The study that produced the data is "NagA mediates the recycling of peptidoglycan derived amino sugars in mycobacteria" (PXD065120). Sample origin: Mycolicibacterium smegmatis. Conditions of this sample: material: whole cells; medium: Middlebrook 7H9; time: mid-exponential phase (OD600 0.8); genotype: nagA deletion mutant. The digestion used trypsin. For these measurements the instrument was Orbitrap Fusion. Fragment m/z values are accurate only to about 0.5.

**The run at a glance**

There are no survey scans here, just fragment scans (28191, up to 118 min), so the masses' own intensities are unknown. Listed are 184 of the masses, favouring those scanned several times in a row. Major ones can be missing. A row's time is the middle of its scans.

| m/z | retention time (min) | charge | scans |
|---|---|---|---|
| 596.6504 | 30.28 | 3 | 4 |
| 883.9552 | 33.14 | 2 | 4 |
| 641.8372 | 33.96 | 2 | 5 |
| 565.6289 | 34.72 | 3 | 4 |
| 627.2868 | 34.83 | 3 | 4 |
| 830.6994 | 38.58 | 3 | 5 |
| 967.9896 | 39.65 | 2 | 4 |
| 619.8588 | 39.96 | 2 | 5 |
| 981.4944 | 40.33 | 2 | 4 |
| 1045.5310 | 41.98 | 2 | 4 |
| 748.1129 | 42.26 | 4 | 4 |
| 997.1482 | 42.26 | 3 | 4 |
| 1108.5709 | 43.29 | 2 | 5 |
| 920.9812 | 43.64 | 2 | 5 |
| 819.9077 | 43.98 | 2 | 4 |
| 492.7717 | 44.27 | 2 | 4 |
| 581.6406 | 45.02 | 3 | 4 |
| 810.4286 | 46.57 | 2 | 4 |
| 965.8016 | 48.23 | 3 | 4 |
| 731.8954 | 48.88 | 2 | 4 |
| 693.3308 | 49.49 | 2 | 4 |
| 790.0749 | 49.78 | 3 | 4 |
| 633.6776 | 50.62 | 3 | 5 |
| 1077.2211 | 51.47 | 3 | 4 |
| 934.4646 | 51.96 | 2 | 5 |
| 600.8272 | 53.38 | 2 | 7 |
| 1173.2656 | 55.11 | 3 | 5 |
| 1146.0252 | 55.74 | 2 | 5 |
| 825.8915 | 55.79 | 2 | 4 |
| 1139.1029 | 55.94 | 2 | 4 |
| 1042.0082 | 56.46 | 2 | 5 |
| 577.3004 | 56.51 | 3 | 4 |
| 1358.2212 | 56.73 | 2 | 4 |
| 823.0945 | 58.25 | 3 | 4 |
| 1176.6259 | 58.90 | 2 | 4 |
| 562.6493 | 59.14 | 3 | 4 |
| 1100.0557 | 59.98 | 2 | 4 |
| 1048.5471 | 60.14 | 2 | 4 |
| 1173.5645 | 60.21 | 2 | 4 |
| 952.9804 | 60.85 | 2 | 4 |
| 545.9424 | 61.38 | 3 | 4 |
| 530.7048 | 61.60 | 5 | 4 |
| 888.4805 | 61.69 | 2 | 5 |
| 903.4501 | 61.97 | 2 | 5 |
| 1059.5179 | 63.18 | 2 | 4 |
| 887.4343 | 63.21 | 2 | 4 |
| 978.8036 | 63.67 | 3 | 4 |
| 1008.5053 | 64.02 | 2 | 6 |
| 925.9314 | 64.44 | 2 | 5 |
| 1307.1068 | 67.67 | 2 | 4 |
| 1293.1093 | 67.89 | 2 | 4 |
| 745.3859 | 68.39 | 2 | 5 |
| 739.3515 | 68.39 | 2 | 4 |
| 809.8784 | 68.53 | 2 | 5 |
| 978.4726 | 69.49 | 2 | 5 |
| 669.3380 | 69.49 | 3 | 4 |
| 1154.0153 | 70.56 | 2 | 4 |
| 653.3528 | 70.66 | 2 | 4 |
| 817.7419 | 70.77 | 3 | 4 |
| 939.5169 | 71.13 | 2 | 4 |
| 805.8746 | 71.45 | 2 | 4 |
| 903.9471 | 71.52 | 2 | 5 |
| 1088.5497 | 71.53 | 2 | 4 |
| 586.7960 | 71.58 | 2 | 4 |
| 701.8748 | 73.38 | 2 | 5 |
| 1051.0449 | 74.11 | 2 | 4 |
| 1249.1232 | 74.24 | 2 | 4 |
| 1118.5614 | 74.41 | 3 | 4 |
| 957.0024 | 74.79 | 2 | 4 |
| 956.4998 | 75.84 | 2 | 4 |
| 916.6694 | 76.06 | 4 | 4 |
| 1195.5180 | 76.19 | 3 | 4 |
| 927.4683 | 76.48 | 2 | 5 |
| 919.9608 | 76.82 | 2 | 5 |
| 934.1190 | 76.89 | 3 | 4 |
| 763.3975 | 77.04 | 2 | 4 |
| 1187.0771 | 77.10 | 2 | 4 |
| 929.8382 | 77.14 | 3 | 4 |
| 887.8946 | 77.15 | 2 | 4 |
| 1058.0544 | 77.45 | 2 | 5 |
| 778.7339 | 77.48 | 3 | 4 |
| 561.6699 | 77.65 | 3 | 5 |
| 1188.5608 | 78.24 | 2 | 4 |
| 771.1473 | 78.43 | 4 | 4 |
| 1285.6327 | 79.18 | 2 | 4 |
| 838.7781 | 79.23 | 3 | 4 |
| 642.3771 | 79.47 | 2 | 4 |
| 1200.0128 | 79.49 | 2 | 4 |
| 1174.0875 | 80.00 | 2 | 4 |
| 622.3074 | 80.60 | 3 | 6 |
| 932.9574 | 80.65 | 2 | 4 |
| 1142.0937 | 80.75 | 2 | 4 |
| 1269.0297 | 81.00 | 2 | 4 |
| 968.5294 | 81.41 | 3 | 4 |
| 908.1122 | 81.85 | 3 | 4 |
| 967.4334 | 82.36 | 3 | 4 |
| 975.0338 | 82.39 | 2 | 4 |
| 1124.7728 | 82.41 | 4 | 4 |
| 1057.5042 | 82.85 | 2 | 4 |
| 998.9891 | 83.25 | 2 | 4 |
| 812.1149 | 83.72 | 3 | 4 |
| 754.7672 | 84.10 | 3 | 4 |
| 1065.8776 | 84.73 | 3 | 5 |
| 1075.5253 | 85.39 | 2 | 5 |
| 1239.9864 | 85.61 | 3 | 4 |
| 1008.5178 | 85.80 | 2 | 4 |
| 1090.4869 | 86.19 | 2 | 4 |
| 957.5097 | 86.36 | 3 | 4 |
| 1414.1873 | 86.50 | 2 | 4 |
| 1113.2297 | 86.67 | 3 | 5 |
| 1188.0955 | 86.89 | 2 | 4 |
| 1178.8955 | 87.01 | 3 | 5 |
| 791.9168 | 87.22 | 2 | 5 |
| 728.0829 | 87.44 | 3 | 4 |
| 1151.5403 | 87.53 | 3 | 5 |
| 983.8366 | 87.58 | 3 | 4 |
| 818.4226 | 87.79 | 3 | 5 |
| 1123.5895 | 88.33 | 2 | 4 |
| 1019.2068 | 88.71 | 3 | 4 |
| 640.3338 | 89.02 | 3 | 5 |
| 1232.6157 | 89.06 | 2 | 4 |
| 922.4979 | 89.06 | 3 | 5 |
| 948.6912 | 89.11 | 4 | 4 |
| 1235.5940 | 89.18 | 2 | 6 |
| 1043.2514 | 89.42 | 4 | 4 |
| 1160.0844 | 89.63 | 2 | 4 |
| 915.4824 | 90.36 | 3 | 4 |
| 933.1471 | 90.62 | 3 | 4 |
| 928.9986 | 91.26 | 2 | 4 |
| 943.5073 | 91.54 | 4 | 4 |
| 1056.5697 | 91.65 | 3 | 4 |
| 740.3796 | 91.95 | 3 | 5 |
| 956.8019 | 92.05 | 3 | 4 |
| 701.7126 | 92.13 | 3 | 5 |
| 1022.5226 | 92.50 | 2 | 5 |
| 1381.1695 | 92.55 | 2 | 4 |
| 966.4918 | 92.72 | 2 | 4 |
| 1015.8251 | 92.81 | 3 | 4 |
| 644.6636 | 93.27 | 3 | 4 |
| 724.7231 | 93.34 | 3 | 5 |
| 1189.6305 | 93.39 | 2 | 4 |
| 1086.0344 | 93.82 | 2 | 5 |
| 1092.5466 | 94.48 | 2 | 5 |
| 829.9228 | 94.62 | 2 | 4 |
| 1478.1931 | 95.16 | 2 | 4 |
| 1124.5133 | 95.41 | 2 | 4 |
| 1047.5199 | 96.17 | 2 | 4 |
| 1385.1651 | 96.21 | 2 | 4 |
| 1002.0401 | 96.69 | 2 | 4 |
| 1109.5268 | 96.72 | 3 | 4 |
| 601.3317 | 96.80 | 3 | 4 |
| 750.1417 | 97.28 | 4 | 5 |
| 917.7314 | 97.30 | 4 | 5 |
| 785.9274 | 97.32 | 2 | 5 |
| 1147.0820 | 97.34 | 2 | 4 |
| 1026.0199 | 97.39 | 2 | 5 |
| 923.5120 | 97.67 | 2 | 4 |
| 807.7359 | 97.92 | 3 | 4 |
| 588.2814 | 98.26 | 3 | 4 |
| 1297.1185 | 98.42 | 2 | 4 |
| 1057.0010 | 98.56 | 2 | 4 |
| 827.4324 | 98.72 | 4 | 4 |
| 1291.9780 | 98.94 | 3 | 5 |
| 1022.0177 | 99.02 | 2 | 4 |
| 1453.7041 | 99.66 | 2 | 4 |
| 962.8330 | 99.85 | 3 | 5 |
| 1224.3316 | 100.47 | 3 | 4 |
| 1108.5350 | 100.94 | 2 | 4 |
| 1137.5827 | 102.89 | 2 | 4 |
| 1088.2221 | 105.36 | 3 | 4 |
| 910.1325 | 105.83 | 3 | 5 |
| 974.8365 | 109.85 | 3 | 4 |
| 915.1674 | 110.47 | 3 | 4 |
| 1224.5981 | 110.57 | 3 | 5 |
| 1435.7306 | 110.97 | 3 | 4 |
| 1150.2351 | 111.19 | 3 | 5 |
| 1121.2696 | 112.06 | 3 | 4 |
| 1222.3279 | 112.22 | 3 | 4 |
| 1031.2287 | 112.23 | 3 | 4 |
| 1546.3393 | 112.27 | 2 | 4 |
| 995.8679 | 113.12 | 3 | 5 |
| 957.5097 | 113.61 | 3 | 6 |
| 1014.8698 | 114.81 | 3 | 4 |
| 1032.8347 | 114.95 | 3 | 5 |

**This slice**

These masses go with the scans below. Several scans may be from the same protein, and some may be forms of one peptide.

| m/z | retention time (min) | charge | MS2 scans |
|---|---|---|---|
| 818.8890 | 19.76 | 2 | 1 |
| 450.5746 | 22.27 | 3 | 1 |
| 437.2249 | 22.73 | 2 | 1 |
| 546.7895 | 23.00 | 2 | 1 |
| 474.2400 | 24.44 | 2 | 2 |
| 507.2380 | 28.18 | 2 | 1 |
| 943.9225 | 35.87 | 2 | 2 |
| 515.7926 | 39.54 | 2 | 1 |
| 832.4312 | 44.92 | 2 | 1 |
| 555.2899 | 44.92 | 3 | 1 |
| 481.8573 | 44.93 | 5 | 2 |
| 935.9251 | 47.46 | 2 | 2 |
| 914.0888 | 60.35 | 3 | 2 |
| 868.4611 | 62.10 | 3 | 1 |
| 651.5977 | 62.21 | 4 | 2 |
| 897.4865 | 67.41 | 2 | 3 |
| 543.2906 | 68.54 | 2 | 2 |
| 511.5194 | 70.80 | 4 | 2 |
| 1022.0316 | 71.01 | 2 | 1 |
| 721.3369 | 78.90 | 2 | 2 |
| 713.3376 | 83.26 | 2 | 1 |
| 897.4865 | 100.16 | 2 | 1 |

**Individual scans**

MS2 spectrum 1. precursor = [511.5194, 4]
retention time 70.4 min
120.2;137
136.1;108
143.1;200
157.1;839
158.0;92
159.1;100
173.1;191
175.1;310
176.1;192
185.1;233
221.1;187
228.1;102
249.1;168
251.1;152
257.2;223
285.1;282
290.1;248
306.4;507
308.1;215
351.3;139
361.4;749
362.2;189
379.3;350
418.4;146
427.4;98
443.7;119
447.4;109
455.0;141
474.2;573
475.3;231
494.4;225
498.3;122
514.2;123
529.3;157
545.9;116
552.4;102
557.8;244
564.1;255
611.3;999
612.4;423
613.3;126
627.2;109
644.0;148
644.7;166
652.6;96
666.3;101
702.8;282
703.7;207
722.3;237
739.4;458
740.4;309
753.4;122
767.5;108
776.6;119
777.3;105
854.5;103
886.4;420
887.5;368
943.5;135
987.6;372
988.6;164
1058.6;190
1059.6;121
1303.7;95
Fragment matches: y1 +R at 175.1; y3 +LW at 474.2; y4 +H at 611.3; y4²⁺ at 306.4; y5 +Q at 739.4; y6 +F at 886.4; y6²⁺ at 443.7; y7 +T at 987.6; y7²⁺ at 494.4; y8 +A at 1058.6; y11 +GST at 1303.7; y12²⁺ +T at 702.8; b2 +LA at 185.1; y13-H2O²⁺ at 767.5; y1-H2O or a2 at 157.1; y11²⁺ or b13²⁺ at 652.6; b7-H2O or y5-NH3 at 722.3; y13²⁺ or b15-H2O²⁺ at 776.6; immonium F at 120.2; immonium W at 159.1; y3 13C at 475.3; y4 13C at 612.4; y7 13C at 988.6; y8 13C at 1059.6
Shortlist:
* LAGIHFTGSTATFQHLWR (confident)
From: L-glutamate gamma-semialdehyde dehydrogenase (rocA, I7GET1)

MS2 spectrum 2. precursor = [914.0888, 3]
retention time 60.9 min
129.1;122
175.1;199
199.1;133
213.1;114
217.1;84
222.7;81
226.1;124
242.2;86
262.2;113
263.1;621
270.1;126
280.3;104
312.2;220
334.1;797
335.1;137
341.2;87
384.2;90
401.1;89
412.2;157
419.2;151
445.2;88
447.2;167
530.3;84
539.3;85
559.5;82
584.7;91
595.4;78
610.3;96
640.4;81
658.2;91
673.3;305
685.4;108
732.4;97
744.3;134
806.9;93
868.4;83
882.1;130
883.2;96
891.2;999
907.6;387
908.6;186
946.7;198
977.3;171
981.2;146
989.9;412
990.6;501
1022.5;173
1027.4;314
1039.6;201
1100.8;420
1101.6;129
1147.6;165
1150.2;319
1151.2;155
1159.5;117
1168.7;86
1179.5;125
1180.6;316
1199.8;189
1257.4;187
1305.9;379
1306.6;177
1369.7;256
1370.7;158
Fragment matches: y1 +R at 175.1; y6 at 673.3; y8 +YA at 907.6; y9 +D at 1022.5; y10 +H at 1159.5; y12 +PI at 1369.7; y12²⁺ at 685.4; y14²⁺ +NE at 806.9; y16²⁺ +PA at 891.2; y18²⁺ +PT at 989.9; y19²⁺ +V at 1039.6; y21²⁺ +TD at 1147.6; b2 +M(ox)D at 263.1; b3 +A at 334.1; b4 +I at 447.2; y16-H2O²⁺ at 882.1; y18-H2O²⁺ at 981.2; b5-H2O at 530.3; a4 at 419.2; y7 or b7-H2O at 744.3; y8 13C at 908.6; y12 13C at 1370.7
Shortlist:
* M(ox)DAITDVPTPANEPIHDYAPGSQER (confident)
From: L-glutamate gamma-semialdehyde dehydrogenase (rocA, I7GET1)

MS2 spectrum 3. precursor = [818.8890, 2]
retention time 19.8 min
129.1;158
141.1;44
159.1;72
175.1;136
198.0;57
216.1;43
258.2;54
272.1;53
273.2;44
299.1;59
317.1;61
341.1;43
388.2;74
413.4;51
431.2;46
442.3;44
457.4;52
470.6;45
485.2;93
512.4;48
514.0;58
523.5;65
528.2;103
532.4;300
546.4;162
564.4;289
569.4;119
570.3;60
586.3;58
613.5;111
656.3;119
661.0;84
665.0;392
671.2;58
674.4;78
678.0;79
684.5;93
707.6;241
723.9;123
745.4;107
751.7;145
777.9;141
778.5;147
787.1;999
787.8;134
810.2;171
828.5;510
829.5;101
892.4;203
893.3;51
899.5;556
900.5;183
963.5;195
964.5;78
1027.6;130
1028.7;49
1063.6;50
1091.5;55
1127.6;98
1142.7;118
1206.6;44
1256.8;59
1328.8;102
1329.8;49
Fragment matches: y1 +R at 175.1; y8 at 892.4; y9 +A at 963.5; y10 +K at 1091.5; y11 +D at 1206.6; y12²⁺ +N at 661.0; b2 +AS at 159.1; b3 +G at 216.1; b4 +T at 317.1; b5 +N at 431.2; b7 +DK at 674.4; b8 +A at 745.4; b2-H2O at 141.1; b3-H2O at 198.0; b4-H2O at 299.1; b6-H2O at 528.2; b7-H2O at 656.3; y10²⁺ or b6 at 546.4; parent-H2O²⁺ at 810.2; y8 13C at 893.3; y9 13C at 964.5
Shortlist:
* ASGTNDKAGSAQNLM(ox)R (confident)
From: L-glutamate gamma-semialdehyde dehydrogenase (rocA, I7GET1)

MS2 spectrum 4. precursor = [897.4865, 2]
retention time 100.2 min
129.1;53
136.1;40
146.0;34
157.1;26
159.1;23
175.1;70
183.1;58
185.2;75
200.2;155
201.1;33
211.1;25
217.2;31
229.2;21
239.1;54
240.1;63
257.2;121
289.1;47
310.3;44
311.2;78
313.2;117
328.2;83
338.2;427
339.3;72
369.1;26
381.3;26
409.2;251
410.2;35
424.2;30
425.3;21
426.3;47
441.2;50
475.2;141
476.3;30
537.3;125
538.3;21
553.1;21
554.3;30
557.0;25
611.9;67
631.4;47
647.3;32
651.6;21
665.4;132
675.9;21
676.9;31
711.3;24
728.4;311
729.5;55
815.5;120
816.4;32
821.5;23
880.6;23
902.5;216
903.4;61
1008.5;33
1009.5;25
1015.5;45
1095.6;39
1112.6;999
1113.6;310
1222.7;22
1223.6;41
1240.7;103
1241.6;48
Fragment matches: y1 +R at 175.1; y2 +N at 289.1; y3 +W at 475.2; y5 +GV at 631.4; y6 +P at 728.4; y7 +S at 815.5; y8 +S at 902.5; y9 +I at 1015.5; y10 +P at 1112.6; y10²⁺ at 557.0; y11 +Q at 1240.7; b4 at 426.3; b5 +Q at 554.3; y1-H2O at 157.1; y10-NH3 at 1095.6; y11-H2O at 1222.7; y11-NH3 at 1223.6; b3-NH3 at 338.2; b4-NH3 at 409.2; b5-NH3 at 537.3; b6-NH3 at 665.4; immonium W at 159.1; b4-NH3 13C at 410.2; y3 13C at 476.3; b5-NH3 13C at 538.3; y6 13C at 729.5; y7 13C at 816.4; y8 13C at 903.4; y10 13C at 1113.6; y11 13C at 1241.6
Shortlist:
* QILAQQPISSPGVWNR (confident)
From: L-glutamate gamma-semialdehyde dehydrogenase (rocA, I7GET1)

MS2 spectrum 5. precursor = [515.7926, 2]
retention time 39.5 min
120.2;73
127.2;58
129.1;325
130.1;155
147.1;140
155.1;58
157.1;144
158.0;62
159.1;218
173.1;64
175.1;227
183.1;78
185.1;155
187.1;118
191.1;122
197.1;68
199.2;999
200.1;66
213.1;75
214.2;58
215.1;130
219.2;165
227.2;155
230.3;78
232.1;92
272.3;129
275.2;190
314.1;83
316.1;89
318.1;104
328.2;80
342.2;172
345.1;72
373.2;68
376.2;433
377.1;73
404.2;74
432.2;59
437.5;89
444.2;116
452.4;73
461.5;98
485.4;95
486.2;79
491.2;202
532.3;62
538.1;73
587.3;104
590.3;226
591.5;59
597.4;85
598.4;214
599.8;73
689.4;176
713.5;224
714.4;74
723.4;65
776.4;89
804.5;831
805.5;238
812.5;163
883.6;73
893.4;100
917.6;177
Fragment matches: y1 +K at 147.1; y3 +GA at 275.2; y4 +T at 376.2; y5 +D at 491.2; y6 +V at 590.3; y7 +V at 689.4; y8 +D at 804.5; y9 +I at 917.6; b2 +II at 227.2; b3 +D at 342.2; y1-H2O at 129.1; a2 at 199.2; y4 13C at 377.1; y6 13C at 591.5; y8 13C at 805.5
Shortlist:
* IIDVVDTGAK (confident)
From: L-glutamate gamma-semialdehyde dehydrogenase (rocA, I7GET1)

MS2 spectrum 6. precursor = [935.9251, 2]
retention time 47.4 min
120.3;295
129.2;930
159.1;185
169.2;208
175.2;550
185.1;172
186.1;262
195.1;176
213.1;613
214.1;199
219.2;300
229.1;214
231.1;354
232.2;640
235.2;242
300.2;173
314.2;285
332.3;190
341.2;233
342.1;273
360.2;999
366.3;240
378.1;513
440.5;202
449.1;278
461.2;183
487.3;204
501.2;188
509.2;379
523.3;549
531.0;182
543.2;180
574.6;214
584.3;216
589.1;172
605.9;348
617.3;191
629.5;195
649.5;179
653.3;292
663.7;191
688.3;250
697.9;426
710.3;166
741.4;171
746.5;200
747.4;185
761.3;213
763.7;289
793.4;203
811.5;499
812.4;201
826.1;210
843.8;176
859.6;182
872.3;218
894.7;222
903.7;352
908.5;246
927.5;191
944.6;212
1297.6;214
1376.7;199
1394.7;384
Fragment matches: y2 +EA at 219.2; y4 +HM at 487.3; y5 +P at 584.3; y11 at 1297.6; y11²⁺ at 649.5; y12 +P at 1394.7; y12²⁺ at 697.9; b2 +ET at 231.1; b3 +F at 378.1; y3-H2O at 332.3; y12-H2O at 1376.7; b2-H2O at 213.1; b3-H2O at 360.2; b6-H2O at 653.3; immonium F at 120.3
Shortlist:
* ETFVPPTNHTYPHMEA (confident)
From: L-glutamate gamma-semialdehyde dehydrogenase (rocA, I7GET1)

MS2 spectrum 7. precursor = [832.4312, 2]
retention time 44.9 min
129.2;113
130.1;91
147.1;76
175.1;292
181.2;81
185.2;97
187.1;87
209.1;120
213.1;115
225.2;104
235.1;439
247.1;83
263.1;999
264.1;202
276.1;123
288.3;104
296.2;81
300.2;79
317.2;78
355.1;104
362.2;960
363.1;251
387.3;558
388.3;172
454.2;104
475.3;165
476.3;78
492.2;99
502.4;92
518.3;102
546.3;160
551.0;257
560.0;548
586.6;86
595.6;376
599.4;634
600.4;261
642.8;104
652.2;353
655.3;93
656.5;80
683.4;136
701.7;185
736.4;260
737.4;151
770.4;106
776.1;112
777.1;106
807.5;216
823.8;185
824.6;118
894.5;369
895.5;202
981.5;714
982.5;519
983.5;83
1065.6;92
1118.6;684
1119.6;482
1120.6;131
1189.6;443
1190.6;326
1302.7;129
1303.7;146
Fragment matches: y1 +R at 175.1; y2 +L at 288.3; y3 +V at 387.3; y4 +D at 502.4; y5 +P at 599.4; y6 +H at 736.4; y7 +A at 807.5; y8 +S at 894.5; y9 +S at 981.5; y10 +H at 1118.6; y10²⁺ at 560.0; y11 +A at 1189.6; y11²⁺ at 595.6; y12 +L at 1302.7; y12²⁺ at 652.2; b2 +DF at 263.1; b3 +V at 362.2; b4 +L at 475.3; b5 +A at 546.3; b6 +H at 683.4; b7 +S at 770.4; b10 +SAH at 1065.6; y10-H2O²⁺ at 551.0; a2 at 235.1; a5 at 518.3; a6 at 655.3; b3 13C at 363.1; y3 13C at 388.3; y5 13C at 600.4; y6 13C at 737.4; y8 13C at 895.5; y9 13C at 982.5; y10 13C at 1119.6; y11 13C at 1190.6
Shortlist:
* DFVLAHSSAHPDVLR (confident)
From: L-glutamate gamma-semialdehyde dehydrogenase (rocA, I7GET1)

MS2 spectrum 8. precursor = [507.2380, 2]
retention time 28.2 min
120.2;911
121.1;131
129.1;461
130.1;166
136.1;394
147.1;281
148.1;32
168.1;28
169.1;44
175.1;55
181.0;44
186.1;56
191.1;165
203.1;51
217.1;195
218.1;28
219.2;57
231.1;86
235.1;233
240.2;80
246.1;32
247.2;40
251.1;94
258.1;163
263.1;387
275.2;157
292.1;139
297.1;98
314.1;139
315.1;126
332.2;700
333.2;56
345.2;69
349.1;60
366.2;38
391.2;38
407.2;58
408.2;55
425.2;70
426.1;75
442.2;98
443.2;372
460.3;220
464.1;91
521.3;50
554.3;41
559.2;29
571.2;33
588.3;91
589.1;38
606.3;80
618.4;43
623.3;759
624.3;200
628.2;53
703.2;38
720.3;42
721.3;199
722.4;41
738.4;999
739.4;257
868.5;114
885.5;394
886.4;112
Fragment matches: y1 +K at 147.1; y2 +Q at 275.2; y3 +G at 332.2; y4 +Q at 460.3; y5 +Y at 623.3; y6 +D at 738.4; y7 +F at 885.5; y7²⁺ at 443.2; b2 +GA at 129.1; b4 +FD at 391.2; b5 +Y at 554.3; b7 +QG at 739.4; y3-H2O at 314.1; y5-NH3 at 606.3; y6-H2O at 720.3; y7-NH3 at 868.5; b3-H2O or y2-NH3 at 258.1; b7-H2O or y6-NH3 at 721.3; immonium F at 120.2; immonium Y at 136.1; y5 13C at 624.3; y7 13C at 886.4
Shortlist:
* GAFDYQGQK (confident)
From: L-glutamate gamma-semialdehyde dehydrogenase (rocA, I7GET1)

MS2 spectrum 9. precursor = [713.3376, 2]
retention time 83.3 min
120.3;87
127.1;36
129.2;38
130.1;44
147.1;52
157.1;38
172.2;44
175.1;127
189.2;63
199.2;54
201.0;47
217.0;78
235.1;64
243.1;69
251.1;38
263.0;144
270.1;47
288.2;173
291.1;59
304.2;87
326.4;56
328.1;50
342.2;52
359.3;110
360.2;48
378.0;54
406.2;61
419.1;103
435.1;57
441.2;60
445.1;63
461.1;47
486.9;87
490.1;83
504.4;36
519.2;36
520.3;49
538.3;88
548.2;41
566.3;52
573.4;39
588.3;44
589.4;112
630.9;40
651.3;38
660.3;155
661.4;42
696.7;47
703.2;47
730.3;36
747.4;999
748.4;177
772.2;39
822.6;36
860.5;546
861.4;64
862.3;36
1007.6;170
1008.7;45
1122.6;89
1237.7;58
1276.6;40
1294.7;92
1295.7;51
Fragment matches: y1 +R at 175.1; y2 +L at 288.2; y3 +A at 359.3; y5 +TE at 589.4; y6 +A at 660.3; y7 +S at 747.4; y8 +L at 860.5; y9 +F at 1007.6; y9²⁺ at 504.4; y10 +D at 1122.6; y11 +D at 1237.7; y12 +G at 1294.7; b2 +MG at 189.2; b3 +D at 304.2; b4 +D at 419.1; b5 +F at 566.3; y1-H2O at 157.1; y3-NH3 at 342.2; y7-NH3 at 730.3; y12-H2O at 1276.6; b5-H2O at 548.2; a5 at 538.3; a6 at 651.3; immonium F at 120.3; y6 13C at 661.4; y7 13C at 748.4; y8 13C at 861.4; y9 13C at 1008.7; y12 13C at 1295.7
Shortlist:
* MGDDFLSATEALR (confident)
From: L-glutamate gamma-semialdehyde dehydrogenase (rocA, I7GET1)

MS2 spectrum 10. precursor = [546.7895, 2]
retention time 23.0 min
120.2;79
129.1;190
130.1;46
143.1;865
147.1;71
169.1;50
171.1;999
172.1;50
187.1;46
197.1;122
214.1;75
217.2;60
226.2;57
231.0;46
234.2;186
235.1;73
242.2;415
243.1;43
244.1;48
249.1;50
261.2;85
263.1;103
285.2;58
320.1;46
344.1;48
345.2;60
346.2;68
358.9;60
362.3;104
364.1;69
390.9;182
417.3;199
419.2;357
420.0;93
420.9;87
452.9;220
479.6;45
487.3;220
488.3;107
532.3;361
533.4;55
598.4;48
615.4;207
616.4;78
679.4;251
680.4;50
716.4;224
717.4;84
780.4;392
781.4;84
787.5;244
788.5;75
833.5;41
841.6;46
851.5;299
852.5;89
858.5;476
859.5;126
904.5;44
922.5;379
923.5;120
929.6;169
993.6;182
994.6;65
Fragment matches: y1 +K at 147.1; y2 +S at 234.2; y3 +Q at 362.3; y4 +G at 419.2; y5 +L at 532.3; y6 +M(ox) at 679.4; y7 +T at 780.4; y7²⁺ at 390.9; y8 +A at 851.5; y9 +A at 922.5; y10 +A at 993.6; b2 +VA at 171.1; b3 +A at 242.2; b9 at 859.5; y1-H2O at 129.1; y2-NH3 at 217.2; y3-NH3 at 345.2; y8-H2O at 833.5; y8-H2O²⁺ at 417.3; y9-H2O at 904.5; y9-H2O²⁺ at 452.9; b9-H2O at 841.6; b10-NH3 at 929.6; a2 at 143.1; a3 at 214.1; a4 at 285.2; y4 13C at 420.0; y6 13C at 680.4; y7 13C at 781.4; y8 13C at 852.5; y9 13C at 923.5; y10 13C at 994.6
Shortlist:
* VAAATM(ox)LGQSK (confident)
From: L-glutamate gamma-semialdehyde dehydrogenase (rocA, I7GET1)

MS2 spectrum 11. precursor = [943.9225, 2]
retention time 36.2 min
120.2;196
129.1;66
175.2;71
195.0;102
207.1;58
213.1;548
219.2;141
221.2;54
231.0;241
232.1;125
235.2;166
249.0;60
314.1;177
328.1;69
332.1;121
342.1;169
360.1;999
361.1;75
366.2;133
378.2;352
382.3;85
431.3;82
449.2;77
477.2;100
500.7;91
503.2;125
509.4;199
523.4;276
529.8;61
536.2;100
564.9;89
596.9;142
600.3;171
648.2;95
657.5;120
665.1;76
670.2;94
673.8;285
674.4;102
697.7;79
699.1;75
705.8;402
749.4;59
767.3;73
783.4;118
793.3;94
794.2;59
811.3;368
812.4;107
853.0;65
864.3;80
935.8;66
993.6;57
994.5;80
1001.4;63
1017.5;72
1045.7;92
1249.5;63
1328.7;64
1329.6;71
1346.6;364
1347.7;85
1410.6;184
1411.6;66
Against scan 6, this peptide measures about 15.99 Da heavier. Shared peaks include that scan's b2, b3 and y2. Moved by the same mass, divided by the ion's charge: that scan's y4 to 503.2, y5 to 600.3, y11²⁺ to 657.5, y12 to 1410.6, y12²⁺ to 705.8.
Fragment matches: y2 +EA at 219.2; y3 +M(ox) at 366.2; y4 +H at 503.2; y5 +P at 600.3; y7 +TY at 864.3; y8 +H at 1001.4; y11²⁺ +PTN at 657.5; y12 +P at 1410.6; y12²⁺ at 705.8; b2 +ET at 231.0; b3 +F at 378.2; b4 +V at 477.2; b2-H2O at 213.1; b3-H2O at 360.1; a4 at 449.2; immonium F at 120.2; y12 13C at 1411.6
Shortlist:
* ETFVPPTNHTYPHM(ox)EA (confident)
From: L-glutamate gamma-semialdehyde dehydrogenase (rocA, I7GET1)

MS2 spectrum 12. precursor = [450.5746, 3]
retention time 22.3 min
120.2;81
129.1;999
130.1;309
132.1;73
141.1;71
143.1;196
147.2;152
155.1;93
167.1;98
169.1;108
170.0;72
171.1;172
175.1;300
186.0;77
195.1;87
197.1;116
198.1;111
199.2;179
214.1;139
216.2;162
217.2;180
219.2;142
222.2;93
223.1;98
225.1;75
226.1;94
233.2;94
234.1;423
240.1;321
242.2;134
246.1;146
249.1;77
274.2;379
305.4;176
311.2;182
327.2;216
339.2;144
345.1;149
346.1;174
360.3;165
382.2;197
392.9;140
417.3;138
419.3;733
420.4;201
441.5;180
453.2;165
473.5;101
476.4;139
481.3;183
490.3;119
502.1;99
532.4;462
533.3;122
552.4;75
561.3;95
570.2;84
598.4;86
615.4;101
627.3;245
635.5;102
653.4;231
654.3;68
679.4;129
Compared with scan 10, the neutral mass is about 257.14 Da heavier. Recurring here: that scan's y1, y2, y4, y5 and y6.
Fragment matches: y1 +K at 147.2; y2 +S at 234.1; y4 +GQ at 419.3; y5 +L at 532.4; y6 +M(ox) at 679.4; b6 at 570.2; y1-H2O at 129.1; y2-H2O at 216.2; b2-H2O at 240.1; b6-H2O at 552.4; y4 13C at 420.4; y5 13C at 533.3
Shortlist:
* EKVAAATM(ox)LGQSK (confident)
From: L-glutamate gamma-semialdehyde dehydrogenase (rocA, I7GET1)

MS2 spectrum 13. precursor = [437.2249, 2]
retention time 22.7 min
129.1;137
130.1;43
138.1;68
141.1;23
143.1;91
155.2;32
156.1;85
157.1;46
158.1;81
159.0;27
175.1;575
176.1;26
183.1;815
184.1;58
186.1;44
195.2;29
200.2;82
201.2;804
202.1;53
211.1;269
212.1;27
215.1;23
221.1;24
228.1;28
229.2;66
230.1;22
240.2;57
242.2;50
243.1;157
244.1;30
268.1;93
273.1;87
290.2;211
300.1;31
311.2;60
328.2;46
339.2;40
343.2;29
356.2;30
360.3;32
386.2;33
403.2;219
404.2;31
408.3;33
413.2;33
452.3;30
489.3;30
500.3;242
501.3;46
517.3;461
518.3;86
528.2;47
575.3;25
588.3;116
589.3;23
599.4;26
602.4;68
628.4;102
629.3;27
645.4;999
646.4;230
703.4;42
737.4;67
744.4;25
Fragment matches: y1 +R at 175.1; y2 +D at 290.2; y3 +I at 403.2; y4 +N at 517.3; y5 +A at 588.3; y6 +G at 645.4; y7 +V at 744.4; b2 +EV at 229.2; y1-NH3 at 158.1; y2-NH3 at 273.1; y3-NH3 at 386.2; y4-NH3 at 500.3; y6-NH3 at 628.4; b2-H2O at 211.1; b3-H2O at 268.1; b4-H2O at 339.2; a2 at 201.2; y3 13C at 404.2; y4-NH3 13C at 501.3; y4 13C at 518.3; y5 13C at 589.3; y6-NH3 13C at 629.3; y6 13C at 646.4
Shortlist:
* EVGANIDR (confident)
From: L-glutamate gamma-semialdehyde dehydrogenase (rocA, I7GET1)

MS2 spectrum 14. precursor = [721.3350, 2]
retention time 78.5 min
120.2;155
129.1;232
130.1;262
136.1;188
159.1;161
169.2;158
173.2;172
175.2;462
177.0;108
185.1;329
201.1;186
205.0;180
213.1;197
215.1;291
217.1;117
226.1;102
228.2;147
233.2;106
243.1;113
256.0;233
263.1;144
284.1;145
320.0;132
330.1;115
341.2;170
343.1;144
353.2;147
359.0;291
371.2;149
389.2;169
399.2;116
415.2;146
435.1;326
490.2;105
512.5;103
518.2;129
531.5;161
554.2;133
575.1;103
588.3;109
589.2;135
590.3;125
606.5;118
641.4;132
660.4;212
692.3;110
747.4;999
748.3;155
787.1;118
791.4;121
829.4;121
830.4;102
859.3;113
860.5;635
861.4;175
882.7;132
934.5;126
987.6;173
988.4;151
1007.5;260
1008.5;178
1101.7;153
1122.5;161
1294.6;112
Relative to scan 9, the neutral mass is about 15.99 Da heavier. Recurring here: that scan's y1, y5, y6, y7, y8, y9, y10 and y12. Moved by the same mass: that scan's b2 to 205.0, b3 to 320.0, b4 to 435.1.
Fragment matches: y1 +R at 175.2; y5 at 589.2; y6 +A at 660.4; y7 +S at 747.4; y8 +L at 860.5; y9 +F at 1007.5; y10 +D at 1122.5; y12 +GD at 1294.6; b2 +M(ox)G at 205.0; b3 +D at 320.0; b4 +D at 435.1; y3-H2O at 341.2; a2 at 177.0; a5 at 554.2; immonium F at 120.2; y7 13C at 748.3; y8 13C at 861.4; y9 13C at 1008.5
Shortlist:
* M(ox)GDDFLSATEALR (confident)
From: L-glutamate gamma-semialdehyde dehydrogenase (rocA, I7GET1)

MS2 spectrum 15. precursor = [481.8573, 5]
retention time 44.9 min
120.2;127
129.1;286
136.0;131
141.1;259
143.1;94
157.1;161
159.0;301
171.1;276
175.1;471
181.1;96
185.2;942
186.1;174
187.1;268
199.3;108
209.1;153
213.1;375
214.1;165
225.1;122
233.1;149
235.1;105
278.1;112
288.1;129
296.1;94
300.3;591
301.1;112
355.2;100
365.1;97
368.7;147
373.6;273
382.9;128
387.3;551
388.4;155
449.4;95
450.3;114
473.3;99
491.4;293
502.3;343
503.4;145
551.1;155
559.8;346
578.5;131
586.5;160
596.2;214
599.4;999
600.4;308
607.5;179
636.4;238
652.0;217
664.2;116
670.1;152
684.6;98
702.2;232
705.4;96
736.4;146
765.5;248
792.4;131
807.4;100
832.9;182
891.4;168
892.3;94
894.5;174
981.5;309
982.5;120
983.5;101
Relative to scan 7, this peptide measures about 741.40 Da heavier. The peaks in common include scan 7's y4, y5, y6, y7, y8, y9, y10²⁺ and y12²⁺.
Fragment matches: y1 +R at 175.1; y2 +L at 288.1; y3 +V at 387.3; y4 +D at 502.3; y5 +P at 599.4; y5²⁺ at 300.3; y6 +H at 736.4; y7 +A at 807.4; y8 +S at 894.5; y9 +S at 981.5; y9²⁺ at 491.4; y10²⁺ +H at 559.8; y12²⁺ +LA at 652.0; b2 +LV at 213.1; y1-H2O at 157.1; a2 at 185.2; immonium F at 120.2; y3 13C at 388.4; y4 13C at 503.4; y5 13C at 600.4; y9 13C at 982.5
Shortlist:
* LVGETGGKDFVLAHSSAHPDVLR (confident)
From: L-glutamate gamma-semialdehyde dehydrogenase (rocA, I7GET1)

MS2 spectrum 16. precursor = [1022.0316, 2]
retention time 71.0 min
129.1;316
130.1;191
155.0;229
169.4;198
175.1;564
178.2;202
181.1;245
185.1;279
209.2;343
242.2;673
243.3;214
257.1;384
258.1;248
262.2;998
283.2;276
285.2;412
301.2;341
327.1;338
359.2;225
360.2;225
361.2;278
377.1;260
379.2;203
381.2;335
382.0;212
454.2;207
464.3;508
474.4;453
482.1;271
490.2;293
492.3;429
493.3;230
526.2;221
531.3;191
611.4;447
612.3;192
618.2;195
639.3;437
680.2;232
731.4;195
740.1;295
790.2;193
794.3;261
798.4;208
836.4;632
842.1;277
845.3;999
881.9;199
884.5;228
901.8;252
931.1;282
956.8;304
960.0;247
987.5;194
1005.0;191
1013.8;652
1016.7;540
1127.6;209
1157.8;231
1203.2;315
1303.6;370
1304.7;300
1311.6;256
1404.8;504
Same neutral mass as scan 1, in a different charge state. Shared peaks include that scan's b2, y1, y3, y4, y7 and y11.
Fragment matches: y1 +R at 175.1; y2 +W at 361.2; y3 +L at 474.4; y4 +H at 611.4; y7 +TFQ at 987.5; y11 at 1303.6; y12 +T at 1404.8; y14²⁺ +HF at 845.3; b2 +LA at 185.1; b3 +G at 242.2; b5 +IH at 492.3; b6 +F at 639.3; b9 +TGS at 884.5; b16²⁺ at 842.1; a5 at 464.3; y4 13C at 612.3
Shortlist:
* LAGIHFTGSTATFQHLWR (confident)
From: L-glutamate gamma-semialdehyde dehydrogenase (rocA, I7GET1)

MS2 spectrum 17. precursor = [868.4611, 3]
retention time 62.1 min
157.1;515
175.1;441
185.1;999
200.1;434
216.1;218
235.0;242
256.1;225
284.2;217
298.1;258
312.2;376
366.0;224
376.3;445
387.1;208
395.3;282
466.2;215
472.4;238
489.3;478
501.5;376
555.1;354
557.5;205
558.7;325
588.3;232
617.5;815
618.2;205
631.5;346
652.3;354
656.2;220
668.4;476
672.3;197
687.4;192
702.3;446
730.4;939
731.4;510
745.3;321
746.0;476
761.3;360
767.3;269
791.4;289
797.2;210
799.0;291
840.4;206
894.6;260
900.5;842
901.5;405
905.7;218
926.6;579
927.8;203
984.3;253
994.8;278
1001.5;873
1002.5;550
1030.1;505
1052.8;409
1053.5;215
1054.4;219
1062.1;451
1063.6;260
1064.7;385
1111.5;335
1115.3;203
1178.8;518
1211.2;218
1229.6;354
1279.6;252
Fragment matches: y1 +R at 175.1; y2 +H at 312.2; y5 +GGE at 555.1; y6 +I at 668.4; y7 +V at 767.3; y9 +PH at 1001.5; y9²⁺ at 501.5; y11 +DL at 1229.6; y12²⁺ +I at 672.3; y17²⁺ at 926.6; y18²⁺ +D at 984.3; y19²⁺ +H at 1052.8; y19³⁺ at 702.3; y22³⁺ +TAL at 797.2; b4 at 387.1; b12²⁺ at 631.5; b14²⁺ +ID at 745.3; b20²⁺ at 1053.5; b3-H2O at 298.1; a5 at 472.4; y1-H2O or y2²⁺ at 157.1; y9 13C at 1002.5
Shortlist:
* LTTALHDLASTHIDLPHVIGGEHR (confident)
From: L-glutamate gamma-semialdehyde dehydrogenase (rocA, I7GET1)

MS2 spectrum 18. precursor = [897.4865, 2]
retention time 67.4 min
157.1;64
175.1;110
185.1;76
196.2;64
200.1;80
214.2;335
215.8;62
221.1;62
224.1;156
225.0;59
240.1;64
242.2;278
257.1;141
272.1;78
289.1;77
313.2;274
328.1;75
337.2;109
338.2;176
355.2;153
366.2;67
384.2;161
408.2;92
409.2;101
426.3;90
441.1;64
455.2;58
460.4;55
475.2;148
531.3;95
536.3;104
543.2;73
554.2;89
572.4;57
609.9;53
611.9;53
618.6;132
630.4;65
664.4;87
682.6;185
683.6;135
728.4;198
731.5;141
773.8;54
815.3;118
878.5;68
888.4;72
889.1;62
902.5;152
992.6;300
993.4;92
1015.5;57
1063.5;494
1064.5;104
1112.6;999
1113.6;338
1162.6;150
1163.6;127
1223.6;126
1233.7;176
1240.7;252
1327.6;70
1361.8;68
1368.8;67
The same precursor as scan 4, but 33 min earlier. Shared peaks include scan 4's y2, y3, y6, y7, y8, y9, y10 and y11.
Fragment matches: y1 +R at 175.1; y2 +N at 289.1; y3 +W at 475.2; y6 +PGV at 728.4; y7 +S at 815.3; y8 +S at 902.5; y9 +I at 1015.5; y10 +P at 1112.6; y11 +Q at 1240.7; y12 +Q at 1368.8; b2 +QI at 242.2; b3 +L at 355.2; b4 +A at 426.3; b5 +Q at 554.2; b6 +Q at 682.6; y1-H2O at 157.1; y2-NH3 at 272.1; y11-NH3 at 1223.6; y11-H2O²⁺ at 611.9; b2-H2O at 224.1; b3-H2O at 337.2; b3-NH3 at 338.2; b4-H2O at 408.2; b4-NH3 at 409.2; b5-H2O at 536.3; b6-H2O at 664.4; a2 at 214.2; parent-H2O²⁺ at 888.4; y10 13C at 1113.6
Shortlist:
* QILAQQPISSPGVWNR (confident)
From: L-glutamate gamma-semialdehyde dehydrogenase (rocA, I7GET1)

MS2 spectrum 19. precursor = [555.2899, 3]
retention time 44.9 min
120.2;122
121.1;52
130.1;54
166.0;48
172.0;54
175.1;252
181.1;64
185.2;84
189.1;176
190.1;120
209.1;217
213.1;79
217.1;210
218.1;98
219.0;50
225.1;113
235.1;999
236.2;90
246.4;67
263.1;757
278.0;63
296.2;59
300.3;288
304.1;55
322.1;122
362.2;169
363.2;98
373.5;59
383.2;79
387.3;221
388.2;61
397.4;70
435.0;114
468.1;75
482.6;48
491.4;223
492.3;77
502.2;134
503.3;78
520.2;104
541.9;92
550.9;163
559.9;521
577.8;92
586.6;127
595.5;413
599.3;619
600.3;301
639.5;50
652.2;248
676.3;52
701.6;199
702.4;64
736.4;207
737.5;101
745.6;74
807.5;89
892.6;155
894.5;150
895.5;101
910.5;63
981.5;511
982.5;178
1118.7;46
Same neutral mass as scan 7, at another charge and at about the same time. Shared peaks include that scan's y6, y7, y8, y9, y10, y10²⁺, y11²⁺ and y12²⁺.
Fragment matches: y1 +R at 175.1; y3 +VL at 387.3; y4 +D at 502.2; y5 +P at 599.3; y5²⁺ at 300.3; y6 +H at 736.4; y7 +A at 807.5; y8 +S at 894.5; y9 +S at 981.5; y9²⁺ at 491.4; y10 +H at 1118.7; y10²⁺ at 559.9; y11²⁺ +A at 595.5; y12²⁺ +L at 652.2; y12³⁺ at 435.0; y13²⁺ +V at 701.6; b2 +DF at 263.1; b3 +V at 362.2; b12²⁺ at 639.5; b14²⁺ +VL at 745.6; y10-H2O²⁺ at 550.9; b9-H2O at 910.5; a2 at 235.1; immonium F at 120.2; y3 13C at 388.2; y5 13C at 600.3; y6 13C at 737.5; y8 13C at 895.5; y9 13C at 982.5
Shortlist:
* DFVLAHSSAHPDVLR (confident)
From: L-glutamate gamma-semialdehyde dehydrogenase (rocA, I7GET1)

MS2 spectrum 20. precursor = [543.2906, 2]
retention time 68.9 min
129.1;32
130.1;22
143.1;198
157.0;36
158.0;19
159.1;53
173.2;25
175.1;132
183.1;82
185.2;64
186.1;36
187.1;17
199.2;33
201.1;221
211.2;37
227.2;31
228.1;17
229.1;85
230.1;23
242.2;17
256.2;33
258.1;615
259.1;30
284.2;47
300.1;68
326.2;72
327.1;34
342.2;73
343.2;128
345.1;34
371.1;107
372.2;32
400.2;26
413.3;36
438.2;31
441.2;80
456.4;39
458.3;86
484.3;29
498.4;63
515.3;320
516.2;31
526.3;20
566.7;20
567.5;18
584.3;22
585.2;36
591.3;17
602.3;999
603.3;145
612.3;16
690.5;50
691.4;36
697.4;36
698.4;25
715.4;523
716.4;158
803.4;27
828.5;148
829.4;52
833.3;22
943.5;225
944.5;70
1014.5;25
Fragment matches: y1 +R at 175.1; y3 +PW at 458.3; y4 +G at 515.3; y5 +S at 602.3; y6 +L at 715.4; y7 +L at 828.5; y8 +D at 943.5; y9 +A at 1014.5; b2 +AA at 143.1; b3 +D at 258.1; b4 +L at 371.1; b5 +L at 484.3; y1-H2O at 157.0; y3-NH3 at 441.2; y5-H2O at 584.3; y5-NH3 at 585.2; a4 or y2-H2O at 343.2; immonium W at 159.1; b4 13C at 372.2; y4 13C at 516.2; y5 13C at 603.3; y6 13C at 716.4; y7 13C at 829.4; y8 13C at 944.5
Shortlist:
* AADLLSGPWR (confident)
From: L-glutamate gamma-semialdehyde dehydrogenase (rocA, I7GET1)

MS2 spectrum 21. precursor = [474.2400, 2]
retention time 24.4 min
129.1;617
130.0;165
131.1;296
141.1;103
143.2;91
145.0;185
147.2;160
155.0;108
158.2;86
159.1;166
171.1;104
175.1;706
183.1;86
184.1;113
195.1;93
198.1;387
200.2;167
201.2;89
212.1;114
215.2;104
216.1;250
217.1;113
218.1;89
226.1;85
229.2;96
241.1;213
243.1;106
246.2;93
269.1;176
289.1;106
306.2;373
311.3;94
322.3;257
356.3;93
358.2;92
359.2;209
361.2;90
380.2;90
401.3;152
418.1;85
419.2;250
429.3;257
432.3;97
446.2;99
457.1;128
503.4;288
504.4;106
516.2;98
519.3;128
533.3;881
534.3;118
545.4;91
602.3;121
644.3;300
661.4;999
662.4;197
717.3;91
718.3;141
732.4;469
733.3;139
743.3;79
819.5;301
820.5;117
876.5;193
Fragment matches: y1 +R at 175.1; y2 +M at 306.2; y3 +L at 419.2; y4 +N at 533.3; y5 +Q at 661.4; y6 +A at 732.4; y7 +S at 819.5; y8 +G at 876.5; b2 +AG at 129.1; b3 +S at 216.1; y4-NH3 at 516.2; y5-NH3 at 644.3; b3-H2O at 198.1; b4-H2O at 269.1; y4 13C at 534.3; y5 13C at 662.4; y6 13C at 733.3; y7 13C at 820.5
Shortlist:
* AGSAQNLMR (confident)
From: L-glutamate gamma-semialdehyde dehydrogenase (rocA, I7GET1)

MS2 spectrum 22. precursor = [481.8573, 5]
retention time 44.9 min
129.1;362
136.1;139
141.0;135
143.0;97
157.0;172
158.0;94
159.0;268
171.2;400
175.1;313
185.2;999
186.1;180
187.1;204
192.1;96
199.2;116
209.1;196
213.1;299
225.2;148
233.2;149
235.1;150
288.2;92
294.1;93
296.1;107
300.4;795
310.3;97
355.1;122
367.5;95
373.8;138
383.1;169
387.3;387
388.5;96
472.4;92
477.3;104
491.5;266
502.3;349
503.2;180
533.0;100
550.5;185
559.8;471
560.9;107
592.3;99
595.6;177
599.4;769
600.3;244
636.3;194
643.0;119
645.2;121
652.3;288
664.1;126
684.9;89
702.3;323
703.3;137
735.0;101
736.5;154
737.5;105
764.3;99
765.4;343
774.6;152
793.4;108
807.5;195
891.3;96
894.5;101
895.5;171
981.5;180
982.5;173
The same precursor as scan 15 and at about the same time. Shared peaks include scan 15's y5²⁺, y6, y7, y8, y9, y9²⁺, y10²⁺ and y12²⁺.
Fragment matches: y1 +R at 175.1; y2 +L at 288.2; y3 +V at 387.3; y4 +D at 502.3; y5 +P at 599.4; y5²⁺ at 300.4; y6 +H at 736.5; y7 +A at 807.5; y8 +S at 894.5; y9 +S at 981.5; y9²⁺ at 491.5; y10²⁺ +H at 559.8; y11²⁺ +A at 595.6; y12²⁺ +L at 652.3; b2 +LV at 213.1; a2 at 185.2; y5 13C at 600.3
Shortlist:
* LVGETGGKDFVLAHSSAHPDVLR (confident)
From: L-glutamate gamma-semialdehyde dehydrogenase (rocA, I7GET1)

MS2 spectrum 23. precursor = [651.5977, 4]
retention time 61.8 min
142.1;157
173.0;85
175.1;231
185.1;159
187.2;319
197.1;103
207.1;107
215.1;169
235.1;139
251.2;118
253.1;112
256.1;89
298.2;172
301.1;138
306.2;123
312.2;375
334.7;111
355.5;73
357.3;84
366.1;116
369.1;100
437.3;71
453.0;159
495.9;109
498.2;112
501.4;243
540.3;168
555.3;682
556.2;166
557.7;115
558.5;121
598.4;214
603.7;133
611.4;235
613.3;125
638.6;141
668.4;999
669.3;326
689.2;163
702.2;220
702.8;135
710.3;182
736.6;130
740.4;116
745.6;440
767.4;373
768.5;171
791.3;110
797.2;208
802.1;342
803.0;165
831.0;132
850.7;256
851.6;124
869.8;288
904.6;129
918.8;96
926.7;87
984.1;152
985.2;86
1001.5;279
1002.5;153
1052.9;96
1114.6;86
The same neutral mass as scan 17, at another charge and at about the same time. The peaks in common include scan 17's y2, y5, y6, y7, y9, y9²⁺, y17²⁺ and y18²⁺.
Fragment matches: y1 +R at 175.1; y2 +H at 312.2; y4 +GE at 498.2; y5 +G at 555.3; y6 +I at 668.4; y6²⁺ at 334.7; y7 +V at 767.4; y8 +H at 904.6; y9 +P at 1001.5; y9²⁺ at 501.4; y10 +L at 1114.6; y13²⁺ +HID at 740.4; y17²⁺ at 926.7; y18²⁺ +D at 984.1; b2 +LT at 215.1; b14²⁺ at 745.6; b15²⁺ +L at 802.1; b16²⁺ +P at 850.7; b2-H2O at 197.1; b3-H2O at 298.2; b14-H2O²⁺ at 736.6; a2 at 187.2; y5 13C at 556.2; y6 13C at 669.3; y7 13C at 768.5; y9 13C at 1002.5
Shortlist:
* LTTALHDLASTHIDLPHVIGGEHR (confident)
From: L-glutamate gamma-semialdehyde dehydrogenase (rocA, I7GET1)

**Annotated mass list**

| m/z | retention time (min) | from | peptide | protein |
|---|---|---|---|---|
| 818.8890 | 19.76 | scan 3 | ASGTNDKAGSAQNLM(ox)R | rocA |
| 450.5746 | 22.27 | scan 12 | EKVAAATM(ox)LGQSK | rocA |
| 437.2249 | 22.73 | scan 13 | EVGANIDR | rocA |
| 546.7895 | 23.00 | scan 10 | VAAATM(ox)LGQSK | rocA |
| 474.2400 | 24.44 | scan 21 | AGSAQNLMR | rocA |
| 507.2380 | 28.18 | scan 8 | GAFDYQGQK | rocA |
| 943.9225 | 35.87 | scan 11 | ETFVPPTNHTYPHM(ox)EA | rocA |
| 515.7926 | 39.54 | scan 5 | IIDVVDTGAK | rocA |
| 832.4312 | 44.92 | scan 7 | DFVLAHSSAHPDVLR | rocA |
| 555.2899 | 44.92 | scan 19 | DFVLAHSSAHPDVLR | rocA |
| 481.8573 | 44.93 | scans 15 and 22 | LVGETGGKDFVLAHSSAHPDVLR | rocA |
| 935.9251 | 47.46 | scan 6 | ETFVPPTNHTYPHMEA | rocA |
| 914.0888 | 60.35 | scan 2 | M(ox)DAITDVPTPANEPIHDYAPGSQER | rocA |
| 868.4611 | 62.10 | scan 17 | LTTALHDLASTHIDLPHVIGGEHR | rocA |
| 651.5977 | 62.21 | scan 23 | LTTALHDLASTHIDLPHVIGGEHR | rocA |
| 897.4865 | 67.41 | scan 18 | QILAQQPISSPGVWNR | rocA |
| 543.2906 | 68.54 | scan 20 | AADLLSGPWR | rocA |
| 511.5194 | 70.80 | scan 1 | LAGIHFTGSTATFQHLWR | rocA |
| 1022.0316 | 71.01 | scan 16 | LAGIHFTGSTATFQHLWR | rocA |
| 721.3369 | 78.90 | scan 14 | M(ox)GDDFLSATEALR | rocA |
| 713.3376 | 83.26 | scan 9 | MGDDFLSATEALR | rocA |
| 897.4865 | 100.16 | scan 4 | QILAQQPISSPGVWNR | rocA |

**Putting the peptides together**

- Scans 1, 2, 3, 4, 5, 6, 7, 8, 9, 10, 11, 12, 13, 14, 15, 16, 17, 18, 19, 20, 21, 22 and 23: 16 peptides of L-glutamate gamma-semialdehyde dehydrogenase (rocA, I7GET1). These scans cover residues 1-25, 28-51, 110-132, 158-173, 258-283, 290-312, 318-326, 343-355, 444-453, 503-518 and 527-542 of its 542 residues.